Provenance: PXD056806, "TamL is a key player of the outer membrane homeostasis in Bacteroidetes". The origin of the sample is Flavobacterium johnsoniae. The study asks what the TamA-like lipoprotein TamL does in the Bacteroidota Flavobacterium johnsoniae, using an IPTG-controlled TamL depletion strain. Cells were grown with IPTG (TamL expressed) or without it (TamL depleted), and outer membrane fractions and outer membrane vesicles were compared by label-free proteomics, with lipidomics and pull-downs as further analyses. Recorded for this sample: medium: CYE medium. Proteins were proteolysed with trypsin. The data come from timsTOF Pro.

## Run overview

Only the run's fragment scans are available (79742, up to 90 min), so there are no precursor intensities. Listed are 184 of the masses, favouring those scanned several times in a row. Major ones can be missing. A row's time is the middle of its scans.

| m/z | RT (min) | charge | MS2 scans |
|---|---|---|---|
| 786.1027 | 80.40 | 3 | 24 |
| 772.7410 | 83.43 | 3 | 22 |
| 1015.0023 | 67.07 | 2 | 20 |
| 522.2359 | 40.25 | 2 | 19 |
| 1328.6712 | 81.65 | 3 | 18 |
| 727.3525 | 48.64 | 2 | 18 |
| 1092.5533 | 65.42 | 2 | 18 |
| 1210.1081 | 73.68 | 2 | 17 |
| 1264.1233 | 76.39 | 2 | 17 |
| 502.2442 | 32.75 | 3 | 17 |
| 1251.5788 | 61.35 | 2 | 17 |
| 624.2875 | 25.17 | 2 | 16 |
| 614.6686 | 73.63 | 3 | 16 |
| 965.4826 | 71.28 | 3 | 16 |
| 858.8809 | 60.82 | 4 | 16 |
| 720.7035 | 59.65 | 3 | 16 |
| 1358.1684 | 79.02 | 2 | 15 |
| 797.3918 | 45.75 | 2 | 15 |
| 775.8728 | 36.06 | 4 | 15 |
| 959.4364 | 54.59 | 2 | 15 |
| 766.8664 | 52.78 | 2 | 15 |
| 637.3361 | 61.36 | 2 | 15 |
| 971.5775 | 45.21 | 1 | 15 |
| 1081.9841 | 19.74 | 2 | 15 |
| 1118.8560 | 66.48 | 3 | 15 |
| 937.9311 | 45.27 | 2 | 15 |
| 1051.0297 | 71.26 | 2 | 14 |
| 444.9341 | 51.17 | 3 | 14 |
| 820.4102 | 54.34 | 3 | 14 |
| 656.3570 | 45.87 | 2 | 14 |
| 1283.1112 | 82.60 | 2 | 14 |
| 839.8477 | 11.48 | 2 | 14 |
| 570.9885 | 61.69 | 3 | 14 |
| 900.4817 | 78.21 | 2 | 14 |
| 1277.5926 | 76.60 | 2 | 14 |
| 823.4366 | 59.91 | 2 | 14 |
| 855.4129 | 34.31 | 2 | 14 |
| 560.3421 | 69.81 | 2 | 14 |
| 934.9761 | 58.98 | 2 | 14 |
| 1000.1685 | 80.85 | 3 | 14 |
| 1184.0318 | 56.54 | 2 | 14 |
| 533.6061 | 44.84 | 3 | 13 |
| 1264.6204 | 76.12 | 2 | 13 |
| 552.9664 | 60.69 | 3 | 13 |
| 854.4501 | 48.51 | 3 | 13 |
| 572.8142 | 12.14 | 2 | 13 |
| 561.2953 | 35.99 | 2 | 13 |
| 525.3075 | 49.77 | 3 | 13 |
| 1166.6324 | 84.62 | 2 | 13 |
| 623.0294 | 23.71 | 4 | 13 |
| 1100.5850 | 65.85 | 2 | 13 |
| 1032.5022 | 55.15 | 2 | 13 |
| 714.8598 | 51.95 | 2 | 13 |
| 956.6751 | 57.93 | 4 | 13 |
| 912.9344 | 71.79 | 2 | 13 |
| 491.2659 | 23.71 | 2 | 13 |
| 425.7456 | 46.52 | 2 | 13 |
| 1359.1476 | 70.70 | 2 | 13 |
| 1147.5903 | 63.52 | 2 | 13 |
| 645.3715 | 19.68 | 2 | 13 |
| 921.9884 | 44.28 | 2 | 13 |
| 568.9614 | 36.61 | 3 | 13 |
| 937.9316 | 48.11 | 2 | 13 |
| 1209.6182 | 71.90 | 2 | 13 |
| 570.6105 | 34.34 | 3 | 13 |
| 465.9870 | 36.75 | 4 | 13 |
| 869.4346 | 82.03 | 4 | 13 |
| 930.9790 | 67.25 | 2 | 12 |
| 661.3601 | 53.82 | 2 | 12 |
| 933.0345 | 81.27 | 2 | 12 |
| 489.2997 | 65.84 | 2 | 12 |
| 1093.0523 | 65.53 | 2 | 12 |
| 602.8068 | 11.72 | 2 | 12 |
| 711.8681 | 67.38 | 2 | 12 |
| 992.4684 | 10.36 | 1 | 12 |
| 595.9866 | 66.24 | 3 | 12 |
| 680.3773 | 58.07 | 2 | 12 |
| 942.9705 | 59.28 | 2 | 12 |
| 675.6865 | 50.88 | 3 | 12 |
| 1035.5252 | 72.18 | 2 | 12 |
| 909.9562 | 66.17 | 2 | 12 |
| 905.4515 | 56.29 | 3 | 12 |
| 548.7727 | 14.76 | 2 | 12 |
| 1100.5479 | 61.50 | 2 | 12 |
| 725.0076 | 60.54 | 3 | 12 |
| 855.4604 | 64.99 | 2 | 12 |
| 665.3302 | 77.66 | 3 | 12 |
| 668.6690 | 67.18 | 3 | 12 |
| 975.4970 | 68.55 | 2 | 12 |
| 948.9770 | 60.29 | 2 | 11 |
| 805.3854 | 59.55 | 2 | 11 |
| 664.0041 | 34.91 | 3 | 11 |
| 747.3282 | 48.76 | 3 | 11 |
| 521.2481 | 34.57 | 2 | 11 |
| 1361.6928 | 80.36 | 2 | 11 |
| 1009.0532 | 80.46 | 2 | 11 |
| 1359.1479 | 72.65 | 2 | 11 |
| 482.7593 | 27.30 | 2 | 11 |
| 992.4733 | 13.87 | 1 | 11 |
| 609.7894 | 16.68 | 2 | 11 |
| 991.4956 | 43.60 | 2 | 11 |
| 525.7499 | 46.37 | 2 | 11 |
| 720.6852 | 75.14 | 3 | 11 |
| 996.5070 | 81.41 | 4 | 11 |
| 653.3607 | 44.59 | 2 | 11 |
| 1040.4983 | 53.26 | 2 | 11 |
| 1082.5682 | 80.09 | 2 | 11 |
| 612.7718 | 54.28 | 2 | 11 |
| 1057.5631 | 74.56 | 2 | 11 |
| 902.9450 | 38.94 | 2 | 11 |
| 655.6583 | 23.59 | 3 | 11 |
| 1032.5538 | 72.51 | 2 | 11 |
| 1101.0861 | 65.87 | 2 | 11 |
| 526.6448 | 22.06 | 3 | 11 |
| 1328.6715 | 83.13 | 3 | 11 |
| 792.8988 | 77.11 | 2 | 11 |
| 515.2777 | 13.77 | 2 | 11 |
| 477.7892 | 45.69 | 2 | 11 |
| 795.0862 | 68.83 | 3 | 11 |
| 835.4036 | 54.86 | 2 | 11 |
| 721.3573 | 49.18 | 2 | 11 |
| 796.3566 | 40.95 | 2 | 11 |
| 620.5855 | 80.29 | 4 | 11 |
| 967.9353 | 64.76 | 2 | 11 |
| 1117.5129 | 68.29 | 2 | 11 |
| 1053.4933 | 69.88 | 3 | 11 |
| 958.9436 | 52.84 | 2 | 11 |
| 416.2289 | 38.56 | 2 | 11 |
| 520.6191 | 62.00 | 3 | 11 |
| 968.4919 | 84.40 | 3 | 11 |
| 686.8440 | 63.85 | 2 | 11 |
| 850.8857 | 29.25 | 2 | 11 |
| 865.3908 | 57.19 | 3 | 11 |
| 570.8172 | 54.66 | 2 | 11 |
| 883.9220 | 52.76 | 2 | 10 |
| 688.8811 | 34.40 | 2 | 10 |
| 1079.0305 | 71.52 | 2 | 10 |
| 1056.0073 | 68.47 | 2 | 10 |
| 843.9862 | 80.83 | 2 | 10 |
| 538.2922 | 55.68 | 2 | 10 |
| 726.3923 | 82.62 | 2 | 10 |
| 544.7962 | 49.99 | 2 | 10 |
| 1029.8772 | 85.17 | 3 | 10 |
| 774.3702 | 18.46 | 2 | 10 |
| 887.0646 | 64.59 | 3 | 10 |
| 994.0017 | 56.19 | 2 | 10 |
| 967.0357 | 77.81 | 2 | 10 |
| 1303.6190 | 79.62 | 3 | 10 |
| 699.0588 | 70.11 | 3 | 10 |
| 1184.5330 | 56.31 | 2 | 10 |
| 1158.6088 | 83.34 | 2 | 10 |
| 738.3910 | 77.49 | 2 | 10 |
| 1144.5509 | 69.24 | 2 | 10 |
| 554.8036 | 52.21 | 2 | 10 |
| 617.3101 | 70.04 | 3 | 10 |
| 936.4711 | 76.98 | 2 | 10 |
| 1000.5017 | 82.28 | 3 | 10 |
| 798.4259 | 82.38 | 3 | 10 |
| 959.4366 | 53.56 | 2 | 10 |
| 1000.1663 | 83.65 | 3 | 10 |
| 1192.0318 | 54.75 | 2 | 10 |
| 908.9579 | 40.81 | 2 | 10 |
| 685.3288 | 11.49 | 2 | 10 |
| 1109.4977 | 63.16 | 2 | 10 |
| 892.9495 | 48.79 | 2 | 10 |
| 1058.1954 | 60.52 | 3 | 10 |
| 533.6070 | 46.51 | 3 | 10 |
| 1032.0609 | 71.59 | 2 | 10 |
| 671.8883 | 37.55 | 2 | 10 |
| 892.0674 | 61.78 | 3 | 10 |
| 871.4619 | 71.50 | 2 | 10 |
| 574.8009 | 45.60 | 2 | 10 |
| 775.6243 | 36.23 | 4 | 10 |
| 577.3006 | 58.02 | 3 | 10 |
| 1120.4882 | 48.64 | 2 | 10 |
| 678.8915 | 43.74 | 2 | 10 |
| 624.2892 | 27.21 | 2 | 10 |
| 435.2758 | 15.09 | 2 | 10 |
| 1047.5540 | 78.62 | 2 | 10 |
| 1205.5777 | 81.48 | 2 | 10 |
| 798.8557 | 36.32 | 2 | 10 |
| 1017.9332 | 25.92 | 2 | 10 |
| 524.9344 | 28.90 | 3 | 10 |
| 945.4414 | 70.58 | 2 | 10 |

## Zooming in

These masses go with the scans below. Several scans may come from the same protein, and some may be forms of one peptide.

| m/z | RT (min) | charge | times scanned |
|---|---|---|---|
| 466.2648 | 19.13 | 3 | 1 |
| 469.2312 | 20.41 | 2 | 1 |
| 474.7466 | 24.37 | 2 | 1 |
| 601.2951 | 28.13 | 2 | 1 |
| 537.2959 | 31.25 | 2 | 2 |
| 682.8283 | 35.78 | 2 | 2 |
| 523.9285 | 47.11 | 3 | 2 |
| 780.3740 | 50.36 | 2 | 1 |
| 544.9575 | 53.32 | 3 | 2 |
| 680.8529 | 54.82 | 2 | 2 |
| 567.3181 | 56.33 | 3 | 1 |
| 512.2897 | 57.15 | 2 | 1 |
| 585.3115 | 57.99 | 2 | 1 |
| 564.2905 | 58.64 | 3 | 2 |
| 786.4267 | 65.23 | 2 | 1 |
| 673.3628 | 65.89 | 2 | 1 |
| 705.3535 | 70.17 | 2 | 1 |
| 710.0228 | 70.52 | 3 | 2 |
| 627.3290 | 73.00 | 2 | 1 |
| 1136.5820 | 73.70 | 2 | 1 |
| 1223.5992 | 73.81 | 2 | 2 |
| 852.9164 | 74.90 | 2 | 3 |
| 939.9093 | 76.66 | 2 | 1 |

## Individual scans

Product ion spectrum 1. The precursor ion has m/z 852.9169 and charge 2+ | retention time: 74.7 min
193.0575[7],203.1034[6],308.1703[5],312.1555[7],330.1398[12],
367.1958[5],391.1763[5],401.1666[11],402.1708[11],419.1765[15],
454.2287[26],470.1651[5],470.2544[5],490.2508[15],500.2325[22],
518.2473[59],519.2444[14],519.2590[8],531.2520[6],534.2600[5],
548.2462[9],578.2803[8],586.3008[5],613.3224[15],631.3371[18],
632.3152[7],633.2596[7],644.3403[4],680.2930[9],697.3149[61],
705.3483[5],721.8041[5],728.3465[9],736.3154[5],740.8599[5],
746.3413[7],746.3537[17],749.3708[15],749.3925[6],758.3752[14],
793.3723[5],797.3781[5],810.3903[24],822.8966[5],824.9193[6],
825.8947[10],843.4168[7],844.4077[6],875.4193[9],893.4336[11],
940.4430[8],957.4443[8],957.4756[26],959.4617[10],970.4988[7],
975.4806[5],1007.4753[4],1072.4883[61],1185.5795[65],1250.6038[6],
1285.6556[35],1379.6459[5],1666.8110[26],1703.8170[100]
Identified fragments: none made
Match: no reliable match
A peptide near this m/z would explain some peaks: TSTEVLDFLNEYGSK, 2+, precursor 851.91. Ions: b4 419.18, y4 454.23, b5 518.25, y6 697.31, b7 746.35, y9 1072.49, y10 1185.58

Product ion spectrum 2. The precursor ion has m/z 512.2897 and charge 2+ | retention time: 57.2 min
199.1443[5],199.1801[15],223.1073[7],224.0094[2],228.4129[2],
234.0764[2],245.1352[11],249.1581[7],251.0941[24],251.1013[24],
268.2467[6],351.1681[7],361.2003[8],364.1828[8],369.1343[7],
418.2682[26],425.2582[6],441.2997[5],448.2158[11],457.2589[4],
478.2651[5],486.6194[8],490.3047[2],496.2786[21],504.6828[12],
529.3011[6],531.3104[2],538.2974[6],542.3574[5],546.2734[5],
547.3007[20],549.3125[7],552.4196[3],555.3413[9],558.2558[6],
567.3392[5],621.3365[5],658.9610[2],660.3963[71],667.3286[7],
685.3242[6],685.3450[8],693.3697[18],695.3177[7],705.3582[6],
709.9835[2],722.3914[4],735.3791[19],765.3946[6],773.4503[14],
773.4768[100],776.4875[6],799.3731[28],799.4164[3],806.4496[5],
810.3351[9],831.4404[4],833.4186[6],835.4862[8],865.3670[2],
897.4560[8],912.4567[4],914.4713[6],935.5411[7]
Identified fragments:
418.27 → y4
547.30 → y5
660.40 → y6
773.48 → y7
251.10 → b2
364.18 → b3
529.30 → y5-H2O
223.11 → a2
Match: SYLIEITGK 99%
Source protein: 6-phosphogluconate dehydrogenase, decarboxylating (Fjoh_4799, A5FAH3)

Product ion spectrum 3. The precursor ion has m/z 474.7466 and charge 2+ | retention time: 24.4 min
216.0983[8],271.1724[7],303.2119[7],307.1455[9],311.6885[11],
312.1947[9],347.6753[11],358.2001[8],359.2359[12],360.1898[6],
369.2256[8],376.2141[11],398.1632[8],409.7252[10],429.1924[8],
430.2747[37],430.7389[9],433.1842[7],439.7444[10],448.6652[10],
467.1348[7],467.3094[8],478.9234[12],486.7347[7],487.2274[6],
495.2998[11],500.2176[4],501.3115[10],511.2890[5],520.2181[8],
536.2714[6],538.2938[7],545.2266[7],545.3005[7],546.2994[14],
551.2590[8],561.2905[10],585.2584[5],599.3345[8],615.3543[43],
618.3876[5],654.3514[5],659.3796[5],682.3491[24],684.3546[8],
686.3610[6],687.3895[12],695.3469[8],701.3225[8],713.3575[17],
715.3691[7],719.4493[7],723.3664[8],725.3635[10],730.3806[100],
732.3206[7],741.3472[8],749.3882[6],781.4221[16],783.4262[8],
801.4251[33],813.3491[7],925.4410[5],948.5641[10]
Identified fragments:
359.24 → y3
430.27 → y4
501.31 → y5
615.35 → y6
730.38 → y7
271.17 → y2-NH3
713.36 → y7-NH3
Match: FADNAAAIR 99%
Source protein: Acetyltransferase (GNAT) domain-containing protein (SAMN05444388_1129, A0A1M5TRI6)

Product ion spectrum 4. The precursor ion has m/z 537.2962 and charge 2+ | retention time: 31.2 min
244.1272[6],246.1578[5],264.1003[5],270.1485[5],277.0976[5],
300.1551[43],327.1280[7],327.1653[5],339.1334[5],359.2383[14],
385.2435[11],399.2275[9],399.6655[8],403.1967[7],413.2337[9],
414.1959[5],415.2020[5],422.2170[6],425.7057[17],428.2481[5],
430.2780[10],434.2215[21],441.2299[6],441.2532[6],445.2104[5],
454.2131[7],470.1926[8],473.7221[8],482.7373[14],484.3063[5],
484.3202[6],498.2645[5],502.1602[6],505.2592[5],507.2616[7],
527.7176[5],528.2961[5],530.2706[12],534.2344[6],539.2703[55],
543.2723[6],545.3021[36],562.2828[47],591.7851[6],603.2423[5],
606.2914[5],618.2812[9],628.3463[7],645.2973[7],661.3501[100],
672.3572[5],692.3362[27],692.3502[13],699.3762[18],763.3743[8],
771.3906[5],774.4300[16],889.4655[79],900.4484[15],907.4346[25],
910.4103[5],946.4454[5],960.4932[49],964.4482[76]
Identified fragments:
434.22 → y4
505.26 → y5
562.28 → y6
661.35 → y7
774.43 → y8
889.47 → y9
960.49 → y10
300.16 → b3
413.23 → b4
244.13 → y5-H2O^2
385.24 → a4
528.30 → precursor-H2O^2
Match: IADIVGASEAK 99%
Source protein: DNA 3'-5' helicase (Fjoh_2924, A5FFS5)

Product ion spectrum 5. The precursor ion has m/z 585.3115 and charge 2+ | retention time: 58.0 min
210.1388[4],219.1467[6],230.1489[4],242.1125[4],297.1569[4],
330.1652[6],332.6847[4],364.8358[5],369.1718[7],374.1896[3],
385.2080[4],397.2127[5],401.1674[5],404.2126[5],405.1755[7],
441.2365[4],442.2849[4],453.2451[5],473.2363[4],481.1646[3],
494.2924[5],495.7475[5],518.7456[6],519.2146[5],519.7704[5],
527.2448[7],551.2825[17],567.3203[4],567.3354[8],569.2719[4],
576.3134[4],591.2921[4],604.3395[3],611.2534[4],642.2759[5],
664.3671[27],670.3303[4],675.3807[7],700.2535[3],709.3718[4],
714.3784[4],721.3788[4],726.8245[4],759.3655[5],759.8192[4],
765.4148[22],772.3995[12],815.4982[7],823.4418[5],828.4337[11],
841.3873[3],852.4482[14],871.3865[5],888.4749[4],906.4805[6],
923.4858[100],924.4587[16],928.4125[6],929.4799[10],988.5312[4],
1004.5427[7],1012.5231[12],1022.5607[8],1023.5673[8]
Identified fragments:
404.21 → y3
551.28 → y4
664.37 → y5
332.68 → y5^2
765.41 → y6
852.45 → y7
923.49 → y8
1022.56 → y9
453.25 → y8-H2O^2
1004.54 → y9-H2O
219.15 → a2
576.31 → precursor-H2O^2
405.18 → internal FEQ
1023.57 → y9 M+1
Match: FVASTIFEQK 99%
Source protein: DNA 3'-5' helicase (Fjoh_2924, A5FFS5)

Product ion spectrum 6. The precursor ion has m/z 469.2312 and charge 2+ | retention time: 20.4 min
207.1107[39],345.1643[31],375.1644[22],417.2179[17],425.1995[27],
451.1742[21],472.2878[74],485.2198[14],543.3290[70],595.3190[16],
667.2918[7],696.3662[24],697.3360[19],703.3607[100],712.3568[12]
Identified fragments:
472.29 → y4
543.33 → y5
703.36 → y6
425.20 → y7-NH3^2
207.11 → a2
Match: AYC[Carbamidomethyl]ALSPR 90%
Source protein: Amidinotransferase (SAMN05444388_103355, A0A1M5L6I0)

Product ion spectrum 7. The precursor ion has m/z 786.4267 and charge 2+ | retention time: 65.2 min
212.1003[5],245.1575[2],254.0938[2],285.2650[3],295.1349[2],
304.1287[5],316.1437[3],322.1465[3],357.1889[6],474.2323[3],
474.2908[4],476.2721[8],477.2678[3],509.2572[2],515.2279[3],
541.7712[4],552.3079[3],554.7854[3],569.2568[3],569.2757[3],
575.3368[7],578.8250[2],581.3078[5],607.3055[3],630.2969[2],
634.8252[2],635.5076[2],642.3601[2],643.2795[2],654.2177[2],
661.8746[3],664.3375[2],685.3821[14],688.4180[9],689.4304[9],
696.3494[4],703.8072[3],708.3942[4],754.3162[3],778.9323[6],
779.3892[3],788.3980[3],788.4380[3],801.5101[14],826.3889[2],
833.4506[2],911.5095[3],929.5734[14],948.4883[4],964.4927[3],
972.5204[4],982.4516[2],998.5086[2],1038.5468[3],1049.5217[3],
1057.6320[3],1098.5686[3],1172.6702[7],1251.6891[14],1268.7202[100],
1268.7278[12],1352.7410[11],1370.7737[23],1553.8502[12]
Identified fragments:
476.27 → y4
575.34 → y5
688.42 → y6
801.51 → y7
929.57 → y8
1057.63 → y9
1268.72 → y11
685.38 → y12^2
304.13 → b3
515.23 → b5
643.28 → b6
1251.69 → y11-NH3
1352.74 → y12-NH3
754.32 → b7-NH3
581.31 → internal PNQQL
Match: AMTPNQQLLVDTIK 99%
Source protein: PhoH-like protein (SAMN05444388_12114, A0A1M7FNI2)

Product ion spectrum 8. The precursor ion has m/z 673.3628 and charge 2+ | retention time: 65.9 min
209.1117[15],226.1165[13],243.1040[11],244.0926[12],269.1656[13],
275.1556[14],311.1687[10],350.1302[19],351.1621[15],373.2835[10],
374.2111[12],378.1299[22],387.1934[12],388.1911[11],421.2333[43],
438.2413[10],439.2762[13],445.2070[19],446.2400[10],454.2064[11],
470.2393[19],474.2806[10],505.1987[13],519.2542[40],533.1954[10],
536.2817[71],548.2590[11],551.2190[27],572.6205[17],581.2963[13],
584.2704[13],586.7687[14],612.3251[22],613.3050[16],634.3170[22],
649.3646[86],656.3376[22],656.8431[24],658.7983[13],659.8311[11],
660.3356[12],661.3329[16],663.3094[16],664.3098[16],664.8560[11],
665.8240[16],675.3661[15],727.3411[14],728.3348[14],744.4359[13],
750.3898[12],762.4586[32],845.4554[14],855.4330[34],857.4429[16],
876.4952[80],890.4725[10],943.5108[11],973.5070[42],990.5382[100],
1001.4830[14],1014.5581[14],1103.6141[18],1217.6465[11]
Identified fragments:
536.28 → y4
649.36 → y5
762.46 → y6
876.50 → y7
990.54 → y8
1103.61 → y9
1217.65 → y10
243.10 → b3
470.24 → b5
584.27 → b6
519.25 → y4-NH3
973.51 → y8-NH3
664.86 → precursor-NH3^2
Match: GANINNILNFQK 99%
Source protein: DNA 3'-5' helicase (Fjoh_2924, A5FFS5)

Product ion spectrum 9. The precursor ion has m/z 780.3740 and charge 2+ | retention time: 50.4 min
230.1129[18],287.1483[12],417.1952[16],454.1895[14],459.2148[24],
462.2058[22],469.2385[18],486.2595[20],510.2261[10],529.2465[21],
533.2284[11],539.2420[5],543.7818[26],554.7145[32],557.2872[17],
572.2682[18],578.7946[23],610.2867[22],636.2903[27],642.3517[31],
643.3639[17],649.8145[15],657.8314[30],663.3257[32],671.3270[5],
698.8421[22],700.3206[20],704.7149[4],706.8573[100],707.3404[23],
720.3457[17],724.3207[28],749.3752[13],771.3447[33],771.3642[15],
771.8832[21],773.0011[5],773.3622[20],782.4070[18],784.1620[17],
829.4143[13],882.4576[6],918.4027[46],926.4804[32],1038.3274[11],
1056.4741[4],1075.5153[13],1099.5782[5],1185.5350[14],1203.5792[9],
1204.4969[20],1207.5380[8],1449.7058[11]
Identified fragments:
533.23 → y4
771.34 → y6
918.40 → y7
486.26 → b4
642.35 → b6
926.48 → b8
671.33 → b11^2
706.86 → b12^2
1056.47 → y9-H2O
529.25 → y9-NH3^2
1185.54 → y10-H2O
469.24 → b4-NH3
771.36 → precursor-H2O^2
771.88 → precursor-NH3^2
Match: IDKEGVFHTQWAE 99%
Source protein: 6-phosphogluconate dehydrogenase, decarboxylating (Fjoh_4799, A5FAH3)

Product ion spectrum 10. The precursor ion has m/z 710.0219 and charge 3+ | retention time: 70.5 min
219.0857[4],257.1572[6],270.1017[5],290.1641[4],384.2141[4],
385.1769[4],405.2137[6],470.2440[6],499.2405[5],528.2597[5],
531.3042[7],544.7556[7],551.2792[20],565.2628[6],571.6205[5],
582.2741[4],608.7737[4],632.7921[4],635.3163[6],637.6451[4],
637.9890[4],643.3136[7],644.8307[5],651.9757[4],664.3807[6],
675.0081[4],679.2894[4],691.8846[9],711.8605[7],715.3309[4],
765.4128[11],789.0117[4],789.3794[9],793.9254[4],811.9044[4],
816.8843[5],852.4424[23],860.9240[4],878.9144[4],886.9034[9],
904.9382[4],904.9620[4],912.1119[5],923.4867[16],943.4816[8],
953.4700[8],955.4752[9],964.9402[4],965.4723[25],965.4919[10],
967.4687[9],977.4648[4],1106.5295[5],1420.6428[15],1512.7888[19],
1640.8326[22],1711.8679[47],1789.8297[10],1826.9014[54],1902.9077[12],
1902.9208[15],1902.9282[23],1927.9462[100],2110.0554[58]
Relative to scan 5, the neutral mass is about 958.44 Da heavier. Shared peaks include scan 5's y4, y6, y7 and y8.
Identified fragments:
551.28 → y4
765.41 → y6
852.44 → y7
923.49 → y8
691.88 → y12^2
1640.83 → y14
1711.87 → y15
1826.90 → y16
1927.95 → y17
1106.53 → b10
789.38 → b15^2
811.90 → y14-H2O^2
904.94 → y16-H2O^2
955.48 → y17-H2O^2
544.76 → b10-H2O^2
405.21 → internal FVAS
Match: SLTDAEEGRFVASTIFEQK 99%
Source protein: DNA 3'-5' helicase (Fjoh_2924, A5FFS5)

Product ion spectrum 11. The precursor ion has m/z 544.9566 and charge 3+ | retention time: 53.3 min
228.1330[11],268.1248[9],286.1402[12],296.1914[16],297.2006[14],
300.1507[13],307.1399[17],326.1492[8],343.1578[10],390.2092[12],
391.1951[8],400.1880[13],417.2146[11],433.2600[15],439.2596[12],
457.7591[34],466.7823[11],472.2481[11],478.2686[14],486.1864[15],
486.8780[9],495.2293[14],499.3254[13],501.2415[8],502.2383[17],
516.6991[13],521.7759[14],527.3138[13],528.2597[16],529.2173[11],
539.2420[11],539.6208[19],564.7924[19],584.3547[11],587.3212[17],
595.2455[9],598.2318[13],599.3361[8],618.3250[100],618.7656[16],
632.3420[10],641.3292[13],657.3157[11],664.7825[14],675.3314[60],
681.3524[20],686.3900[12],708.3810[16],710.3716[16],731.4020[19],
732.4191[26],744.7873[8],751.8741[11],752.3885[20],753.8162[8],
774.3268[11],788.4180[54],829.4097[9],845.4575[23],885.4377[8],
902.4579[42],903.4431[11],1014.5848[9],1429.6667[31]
Identified fragments:
675.33 → y7
788.42 → y8
902.46 → y9
390.21 → b4
618.33 → b6
731.40 → b7
845.46 → b8
472.25 → y5-NH3
657.32 → y7-H2O
885.44 → y9-NH3
501.24 → b5-H2O
502.24 → b5-NH3
228.13 → internal VGA
286.14 → internal GEV
Match: FGKGEVINLEGVGADK 90%
Source protein: DNA 3'-5' helicase (Fjoh_2924, A5FFS5)

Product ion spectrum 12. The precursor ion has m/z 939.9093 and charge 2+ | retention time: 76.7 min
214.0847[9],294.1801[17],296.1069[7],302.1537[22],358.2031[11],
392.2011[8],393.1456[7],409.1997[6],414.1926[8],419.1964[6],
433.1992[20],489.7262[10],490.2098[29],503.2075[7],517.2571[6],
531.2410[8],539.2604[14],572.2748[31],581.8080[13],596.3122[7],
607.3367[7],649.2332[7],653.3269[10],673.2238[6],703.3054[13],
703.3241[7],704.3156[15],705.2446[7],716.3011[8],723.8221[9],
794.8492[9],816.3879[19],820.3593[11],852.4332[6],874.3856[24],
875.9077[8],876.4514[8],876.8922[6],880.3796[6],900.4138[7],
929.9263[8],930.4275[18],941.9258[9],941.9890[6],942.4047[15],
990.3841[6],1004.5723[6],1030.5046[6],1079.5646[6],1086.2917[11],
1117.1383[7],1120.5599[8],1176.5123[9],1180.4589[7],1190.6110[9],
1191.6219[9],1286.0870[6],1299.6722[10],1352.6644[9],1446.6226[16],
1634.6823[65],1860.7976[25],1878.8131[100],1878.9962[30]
Identified fragments:
294.18 → y2
572.27 → y4
703.31 → y5
816.39 → y6
930.43 → y7
1446.62 → y12
723.82 → y12^2
1634.68 → y14
874.39 → y15^2
302.15 → b3
433.20 → b4
490.21 → b5
1176.51 → b11
1878.81 → precursor
Match: MIGMGSDEQNLMDYFK 99%
Source protein: 1-acyl-sn-glycerol-3-phosphate acyltransferase (SAMN05444388_101670, A0A1M5H237)

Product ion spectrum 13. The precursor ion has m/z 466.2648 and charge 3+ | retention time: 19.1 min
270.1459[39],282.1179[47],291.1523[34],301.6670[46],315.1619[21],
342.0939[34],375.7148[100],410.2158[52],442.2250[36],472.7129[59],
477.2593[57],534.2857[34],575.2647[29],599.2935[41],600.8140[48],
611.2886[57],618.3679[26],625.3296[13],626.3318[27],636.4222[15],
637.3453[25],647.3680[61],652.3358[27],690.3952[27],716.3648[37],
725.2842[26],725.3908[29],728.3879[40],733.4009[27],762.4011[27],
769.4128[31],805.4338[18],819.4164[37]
Identified fragments:
477.26 → y5
534.29 → y6
647.37 → y7
410.22 → b4
375.71 → b7^2
626.33 → y13-NH3^2
618.37 → b6-H2O
733.40 → b7-NH3
282.12 → internal SGH
Match: KSGHIINIGSTAAK 90%
Source protein: NADP-dependent 3-hydroxy acid dehydrogenase YdfG (SAMN05444388_109101, A0A1M5S394)

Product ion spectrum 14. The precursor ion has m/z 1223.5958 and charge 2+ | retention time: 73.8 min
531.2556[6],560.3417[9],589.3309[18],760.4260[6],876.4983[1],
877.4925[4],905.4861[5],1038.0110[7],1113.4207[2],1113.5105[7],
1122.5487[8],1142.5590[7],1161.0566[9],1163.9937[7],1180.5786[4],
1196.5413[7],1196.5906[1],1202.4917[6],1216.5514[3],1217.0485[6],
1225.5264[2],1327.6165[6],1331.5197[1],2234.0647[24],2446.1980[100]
Identified fragments:
760.43 → y7
1196.59 → y11
1327.62 → y12
2234.06 → y20
Match: IVYVNPAFSQMSGYESNEIIGK 60% / other 40%
Source protein: histidine kinase (SAMN05444388_102512, A0A1M6WU72), if the peptide is right

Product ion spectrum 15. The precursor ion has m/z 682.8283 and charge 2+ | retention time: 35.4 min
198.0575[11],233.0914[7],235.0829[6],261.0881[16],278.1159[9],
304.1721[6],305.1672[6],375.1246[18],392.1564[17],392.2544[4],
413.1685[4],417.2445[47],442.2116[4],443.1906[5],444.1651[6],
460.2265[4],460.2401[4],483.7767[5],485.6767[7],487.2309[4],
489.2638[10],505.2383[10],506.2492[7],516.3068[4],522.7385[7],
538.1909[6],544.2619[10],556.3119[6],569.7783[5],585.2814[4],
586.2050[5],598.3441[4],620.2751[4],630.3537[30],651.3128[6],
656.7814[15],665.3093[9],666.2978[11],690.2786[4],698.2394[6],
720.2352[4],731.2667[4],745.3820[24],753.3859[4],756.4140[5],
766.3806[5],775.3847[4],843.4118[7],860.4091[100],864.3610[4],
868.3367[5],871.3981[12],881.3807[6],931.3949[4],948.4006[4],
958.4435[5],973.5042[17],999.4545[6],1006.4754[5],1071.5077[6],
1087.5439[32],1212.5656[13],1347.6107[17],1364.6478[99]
Identified fragments:
417.24 → y3
516.31 → y4
630.35 → y5
745.38 → y6
860.41 → y7
973.50 → y8
1087.54 → y9
544.26 → y9^2
278.12 → b2
392.16 → b3
505.24 → b4
620.28 → b5
948.40 → b8
261.09 → b2-NH3
375.12 → b3-NH3
487.23 → b4-H2O
1364.65 → precursor
Match: YNNIDDNVIER 99%
Source protein: PhoH-like protein (SAMN05444388_12114, A0A1M7FNI2)

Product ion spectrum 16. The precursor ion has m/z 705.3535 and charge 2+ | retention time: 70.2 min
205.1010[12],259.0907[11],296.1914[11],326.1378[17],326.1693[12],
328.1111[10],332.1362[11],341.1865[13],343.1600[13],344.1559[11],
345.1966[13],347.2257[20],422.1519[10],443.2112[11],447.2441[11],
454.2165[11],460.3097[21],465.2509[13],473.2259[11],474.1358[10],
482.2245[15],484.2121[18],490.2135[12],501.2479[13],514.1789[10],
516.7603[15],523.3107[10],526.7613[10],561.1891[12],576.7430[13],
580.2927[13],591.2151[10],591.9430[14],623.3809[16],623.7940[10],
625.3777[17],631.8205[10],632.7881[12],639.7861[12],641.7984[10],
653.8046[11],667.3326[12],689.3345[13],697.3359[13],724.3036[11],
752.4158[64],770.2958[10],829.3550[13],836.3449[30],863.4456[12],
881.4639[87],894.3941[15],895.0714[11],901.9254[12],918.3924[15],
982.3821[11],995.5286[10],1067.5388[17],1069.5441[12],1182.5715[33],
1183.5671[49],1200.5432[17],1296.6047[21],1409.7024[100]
Identified fragments:
347.23 → y3
460.31 → y4
623.38 → y5
752.42 → y6
881.46 → y7
1067.54 → y8
1182.57 → y9
1296.60 → y10
343.16 → b3
863.45 → y7-H2O
326.14 → b3-NH3
770.30 → b6-NH3
422.15 → internal EEY
Match: LNDWEEYITVK 99%
Source protein: Peptidase S24 (BKM63_11490, A0A1J7BU62)

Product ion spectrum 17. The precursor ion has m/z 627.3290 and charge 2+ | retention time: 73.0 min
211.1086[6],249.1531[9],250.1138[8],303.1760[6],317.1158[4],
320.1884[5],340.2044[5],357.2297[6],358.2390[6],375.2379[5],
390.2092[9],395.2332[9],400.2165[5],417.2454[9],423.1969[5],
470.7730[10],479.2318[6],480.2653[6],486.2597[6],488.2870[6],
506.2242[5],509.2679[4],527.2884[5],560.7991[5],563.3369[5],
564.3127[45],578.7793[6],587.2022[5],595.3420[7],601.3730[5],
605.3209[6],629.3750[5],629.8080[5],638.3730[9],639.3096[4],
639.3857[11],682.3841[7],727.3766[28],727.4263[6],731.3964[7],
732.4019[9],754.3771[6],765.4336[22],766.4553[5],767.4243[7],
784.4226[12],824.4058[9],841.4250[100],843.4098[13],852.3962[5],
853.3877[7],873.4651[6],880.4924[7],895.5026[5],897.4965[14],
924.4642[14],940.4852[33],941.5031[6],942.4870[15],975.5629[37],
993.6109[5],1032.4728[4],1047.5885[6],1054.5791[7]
Identified fragments:
417.25 → y3
564.31 → y4
727.38 → y5
841.43 → y6
940.49 → y7
527.29 → b5
400.22 → y3-NH3
824.41 → y6-NH3
395.23 → b4-H2O
509.27 → b5-H2O
Match: EAIVNYFLER 99%
Source protein: Uncharacterized protein (SAMN05444388_10940, A0A1M5RX22)

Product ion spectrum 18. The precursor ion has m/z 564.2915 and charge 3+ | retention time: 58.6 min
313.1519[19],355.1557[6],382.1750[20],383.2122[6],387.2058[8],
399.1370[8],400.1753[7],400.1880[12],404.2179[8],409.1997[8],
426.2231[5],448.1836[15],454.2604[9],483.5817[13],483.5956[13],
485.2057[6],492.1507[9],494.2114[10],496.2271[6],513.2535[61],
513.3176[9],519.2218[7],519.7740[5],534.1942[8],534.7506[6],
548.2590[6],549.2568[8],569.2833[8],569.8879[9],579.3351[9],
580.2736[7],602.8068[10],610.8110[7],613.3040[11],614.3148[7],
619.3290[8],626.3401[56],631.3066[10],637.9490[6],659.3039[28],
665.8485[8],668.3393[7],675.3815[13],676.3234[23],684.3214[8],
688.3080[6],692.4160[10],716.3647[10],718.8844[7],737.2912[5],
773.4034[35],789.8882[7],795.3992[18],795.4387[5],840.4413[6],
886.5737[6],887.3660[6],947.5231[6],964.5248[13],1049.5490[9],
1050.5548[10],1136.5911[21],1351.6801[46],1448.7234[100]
Identified fragments:
426.22 → y3
513.25 → y4
626.34 → y5
773.40 → y6
387.21 → y6^2
1049.55 → y8
1136.59 → y9
619.33 → y10^2
1351.68 → y11
1448.72 → y12
483.58 → y12^3
409.20 → y3-NH3
496.23 → y4-NH3
610.81 → y10-NH3^2
716.36 → y12-NH3^2
313.15 → internal PNT
1050.55 → y8 M+1
Match: LEPNTSYLFISNHR 99%
Source protein: 1-acyl-sn-glycerol-3-phosphate acyltransferase (SAMN05444388_101670, A0A1M5H237)

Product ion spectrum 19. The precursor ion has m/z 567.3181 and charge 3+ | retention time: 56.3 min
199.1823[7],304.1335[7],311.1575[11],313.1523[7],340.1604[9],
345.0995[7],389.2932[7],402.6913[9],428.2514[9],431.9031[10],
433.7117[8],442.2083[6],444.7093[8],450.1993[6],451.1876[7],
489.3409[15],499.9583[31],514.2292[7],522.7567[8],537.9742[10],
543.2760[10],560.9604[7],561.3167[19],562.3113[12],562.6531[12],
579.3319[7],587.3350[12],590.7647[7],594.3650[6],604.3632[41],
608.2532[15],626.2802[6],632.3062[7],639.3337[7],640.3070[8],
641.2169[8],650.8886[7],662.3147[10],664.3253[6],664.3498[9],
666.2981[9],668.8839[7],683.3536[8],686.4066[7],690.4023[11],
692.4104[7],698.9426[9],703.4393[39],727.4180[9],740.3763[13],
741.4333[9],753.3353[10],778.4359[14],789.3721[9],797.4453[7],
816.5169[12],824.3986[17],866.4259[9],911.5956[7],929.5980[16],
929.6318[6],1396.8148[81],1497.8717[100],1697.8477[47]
Against scan 7, the neutral mass is about 128.09 Da heavier. Shared peaks include scan 7's b3. Moved by the same mass: scan 7's y4 to 604.36 (y5 here), y5 to 703.44 (y6 here), y6 to 816.52 (y7 here), y7 to 929.60 (y8 here), y11 to 1396.81 (y12 here).
Identified fragments:
489.34 → y4
604.36 → y5
703.44 → y6
816.52 → y7
929.60 → y8
1396.81 → y12
1497.87 → y13
499.96 → y13^3
304.13 → b3
587.34 → y5-NH3
686.41 → y6-NH3
911.60 → y8-H2O
690.40 → y12-NH3^2
753.34 → b7-H2O
866.43 → b8-H2O
561.32 → precursor-H2O^3
313.15 → internal TPN
340.16 → internal PNQ
Match: AMTPNQQLLVDTIKK 99%
Source protein: PhoH-like protein (SAMN05444388_12114, A0A1M7FNI2)

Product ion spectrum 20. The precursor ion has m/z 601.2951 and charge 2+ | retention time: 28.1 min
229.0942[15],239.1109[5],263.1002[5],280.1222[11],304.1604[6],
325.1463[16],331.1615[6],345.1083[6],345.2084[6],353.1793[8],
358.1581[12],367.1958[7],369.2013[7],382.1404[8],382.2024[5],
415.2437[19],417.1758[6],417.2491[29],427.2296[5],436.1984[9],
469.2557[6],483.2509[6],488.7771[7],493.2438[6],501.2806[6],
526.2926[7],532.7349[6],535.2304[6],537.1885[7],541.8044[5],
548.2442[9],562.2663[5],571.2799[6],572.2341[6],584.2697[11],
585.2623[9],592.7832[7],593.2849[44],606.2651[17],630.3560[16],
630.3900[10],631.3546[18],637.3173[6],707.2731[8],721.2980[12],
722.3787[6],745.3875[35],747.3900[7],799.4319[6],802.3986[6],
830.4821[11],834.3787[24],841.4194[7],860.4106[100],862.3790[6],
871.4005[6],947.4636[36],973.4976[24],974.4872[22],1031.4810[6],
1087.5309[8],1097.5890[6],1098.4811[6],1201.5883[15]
Against scan 15, the neutral mass is about 163.07 Da lighter. Recurring here: that scan's y3, y5, y6, y7, y8 and y9. Shifted by that mass: that scan's b3 to 229.09 (b2 here).
Identified fragments:
304.16 → y2
417.25 → y3
630.36 → y5
745.39 → y6
860.41 → y7
973.50 → y8
1087.53 → y9
229.09 → b2
572.23 → b5
325.15 → b3-NH3
592.78 → precursor-NH3^2
1201.59 → precursor
Match: NNIDDNVIER 99%
Source protein: PhoH-like protein (SAMN05444388_12114, A0A1M7FNI2)

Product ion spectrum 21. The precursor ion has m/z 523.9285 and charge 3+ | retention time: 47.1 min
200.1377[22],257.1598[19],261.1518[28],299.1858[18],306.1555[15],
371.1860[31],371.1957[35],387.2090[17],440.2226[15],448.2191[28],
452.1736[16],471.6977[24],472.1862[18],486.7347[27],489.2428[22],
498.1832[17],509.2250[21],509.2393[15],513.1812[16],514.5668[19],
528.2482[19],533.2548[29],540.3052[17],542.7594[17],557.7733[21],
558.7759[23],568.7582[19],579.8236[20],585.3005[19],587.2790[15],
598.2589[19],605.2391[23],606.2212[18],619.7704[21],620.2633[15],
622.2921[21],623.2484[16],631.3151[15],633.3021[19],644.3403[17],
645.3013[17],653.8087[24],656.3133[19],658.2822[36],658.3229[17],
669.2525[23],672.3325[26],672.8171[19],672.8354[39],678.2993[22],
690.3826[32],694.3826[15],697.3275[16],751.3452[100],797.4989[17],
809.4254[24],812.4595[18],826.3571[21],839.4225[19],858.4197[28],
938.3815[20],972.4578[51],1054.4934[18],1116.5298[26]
Identified fragments:
261.15 → y2
858.42 → y7
972.46 → y8
486.73 → y8^2
557.77 → y10^2
622.29 → y11^2
448.22 → y12^3
509.24 → y4-H2O
200.14 → a2
Match: NIVEAANTVMEHNK 90%
Source protein: DNA 3'-5' helicase (Fjoh_2924, A5FFS5)

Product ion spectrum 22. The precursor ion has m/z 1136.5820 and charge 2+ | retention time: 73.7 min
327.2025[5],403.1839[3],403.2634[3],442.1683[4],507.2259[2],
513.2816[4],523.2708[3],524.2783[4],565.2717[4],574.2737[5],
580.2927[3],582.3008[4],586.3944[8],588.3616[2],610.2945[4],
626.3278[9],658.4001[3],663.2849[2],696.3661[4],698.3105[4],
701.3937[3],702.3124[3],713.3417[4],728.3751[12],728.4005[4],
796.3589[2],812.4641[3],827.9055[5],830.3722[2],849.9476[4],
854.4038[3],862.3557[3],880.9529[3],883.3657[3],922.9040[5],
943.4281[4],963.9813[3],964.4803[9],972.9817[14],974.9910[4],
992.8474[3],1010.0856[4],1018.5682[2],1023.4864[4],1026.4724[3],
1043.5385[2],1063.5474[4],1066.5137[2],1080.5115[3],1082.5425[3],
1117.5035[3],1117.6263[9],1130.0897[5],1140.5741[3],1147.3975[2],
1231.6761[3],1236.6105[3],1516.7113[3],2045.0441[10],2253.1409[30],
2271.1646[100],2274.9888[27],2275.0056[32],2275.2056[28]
Identified fragments:
586.39 → y6
1117.63 → y11
1231.68 → y12
2045.04 → y19
327.20 → b3
513.28 → b4
728.38 → b6
964.48 → y18-H2O^2
610.29 → b5-NH3
1023.49 → b9-H2O
1236.61 → b11-H2O
Match: NLVWNTPESNVN[Deamidated]TSEAIAALK 65% / NLVWNTPESNVNTSEAIAALK selected as M+1 10% / other 25%
The extra dalton could be deamidation or an isotope peak.
Source protein: 6-phosphogluconate dehydrogenase, decarboxylating (Fjoh_4799, A5FAH3), if the peptide is right

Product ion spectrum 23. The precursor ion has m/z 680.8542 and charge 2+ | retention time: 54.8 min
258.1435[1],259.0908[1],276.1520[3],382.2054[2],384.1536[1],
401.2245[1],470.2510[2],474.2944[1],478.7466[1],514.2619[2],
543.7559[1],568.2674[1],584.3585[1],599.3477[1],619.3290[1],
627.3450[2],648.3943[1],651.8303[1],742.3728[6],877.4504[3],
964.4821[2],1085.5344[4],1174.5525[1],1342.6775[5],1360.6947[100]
Identified fragments:
276.15 → y2
619.33 → y5
514.26 → b4
627.35 → b5
742.37 → b6
258.14 → y2-H2O
384.15 → b3-NH3
599.35 → a5
1360.69 → precursor
Match: REDILDTLEEK 99%
Source protein: Amidinotransferase (SAMN05444388_103355, A0A1M5L6I0)

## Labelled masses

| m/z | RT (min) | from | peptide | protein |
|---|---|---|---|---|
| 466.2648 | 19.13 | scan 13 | KSGHIINIGSTAAK | NADP-dependent 3-hydroxy acid dehydrogenase YdfG (A0A1M5S394) |
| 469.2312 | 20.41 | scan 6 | AYC[Carbamidomethyl]ALSPR | Amidinotransferase (A0A1M5L6I0) |
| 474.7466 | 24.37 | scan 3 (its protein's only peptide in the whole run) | FADNAAAIR | Acetyltransferase (GNAT) domain-containing protein (A0A1M5TRI6) (rests on one peptide) |
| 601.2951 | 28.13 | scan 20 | NNIDDNVIER | PhoH-like protein (A0A1M7FNI2) |
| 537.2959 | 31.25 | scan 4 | IADIVGASEAK | DNA 3'-5' helicase (A5FFS5) |
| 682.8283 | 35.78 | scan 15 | YNNIDDNVIER | PhoH-like protein (A0A1M7FNI2) |
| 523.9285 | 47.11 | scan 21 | NIVEAANTVMEHNK | DNA 3'-5' helicase (A5FFS5) |
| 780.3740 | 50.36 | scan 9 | IDKEGVFHTQWAE | 6-phosphogluconate dehydrogenase, decarboxylating (A5FAH3) |
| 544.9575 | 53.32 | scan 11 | FGKGEVINLEGVGADK | DNA 3'-5' helicase (A5FFS5) |
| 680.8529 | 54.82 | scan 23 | REDILDTLEEK | Amidinotransferase (A0A1M5L6I0) |
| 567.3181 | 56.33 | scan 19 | AMTPNQQLLVDTIKK | PhoH-like protein (A0A1M7FNI2) |
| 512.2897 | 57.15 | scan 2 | SYLIEITGK | 6-phosphogluconate dehydrogenase, decarboxylating (A5FAH3) |
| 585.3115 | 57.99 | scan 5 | FVASTIFEQK | DNA 3'-5' helicase (A5FFS5) |
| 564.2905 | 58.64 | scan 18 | LEPNTSYLFISNHR | 1-acyl-sn-glycerol-3-phosphate acyltransferase (A0A1M5H237) |
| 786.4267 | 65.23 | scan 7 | AMTPNQQLLVDTIK | PhoH-like protein (A0A1M7FNI2) |
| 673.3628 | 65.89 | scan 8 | GANINNILNFQK | DNA 3'-5' helicase (A5FFS5) |
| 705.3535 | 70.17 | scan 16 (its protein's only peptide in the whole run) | LNDWEEYITVK | Peptidase S24 (A0A1J7BU62) (rests on one peptide) |
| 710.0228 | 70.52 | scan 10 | SLTDAEEGRFVASTIFEQK | DNA 3'-5' helicase (A5FFS5) |
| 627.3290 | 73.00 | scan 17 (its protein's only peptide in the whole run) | EAIVNYFLER | Uncharacterized protein (A0A1M5RX22) (rests on one peptide) |
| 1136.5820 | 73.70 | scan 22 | NLVWNTPESNVN[Deamidated]TSEAIAALK (uncertain) | 6-phosphogluconate dehydrogenase, decarboxylating (A5FAH3), if the peptide is right |
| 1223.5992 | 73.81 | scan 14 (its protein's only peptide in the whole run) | IVYVNPAFSQMSGYESNEIIGK (uncertain) | histidine kinase (A0A1M6WU72), if the peptide is right (rests on one peptide) |
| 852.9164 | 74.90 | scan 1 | unknown | - |
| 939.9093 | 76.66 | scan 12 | MIGMGSDEQNLMDYFK | 1-acyl-sn-glycerol-3-phosphate acyltransferase (A0A1M5H237) |

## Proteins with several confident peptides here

- Scans 2 and 9: 2 peptides of 6-phosphogluconate dehydrogenase, decarboxylating (Fjoh_4799, A5FAH3). These scans cover residues 230-238 and 457-469 of its 469 residues. Scan 22 may belong here too.
- Scans 4, 5, 8, 10, 11 and 21: 6 peptides of DNA 3'-5' helicase (Fjoh_2924, A5FFS5). These scans cover residues 71-81, 263-274, 293-306, 328-346 and 738-753 of its 778 residues.
- Scans 6 and 23: 2 peptides of Amidinotransferase (SAMN05444388_103355, A0A1M5L6I0). These scans cover residues 106-116 and 151-158 of its 311 residues.
- Scans 7, 15, 19 and 20: 4 peptides of PhoH-like protein (SAMN05444388_12114, A0A1M7FNI2). These scans cover residues 69-79 and 109-123 of its 316 residues.
- Scans 12 and 18: 2 peptides of 1-acyl-sn-glycerol-3-phosphate acyltransferase (SAMN05444388_101670, A0A1M5H237). These scans cover residues 85-98 and 199-214 of its 378 residues.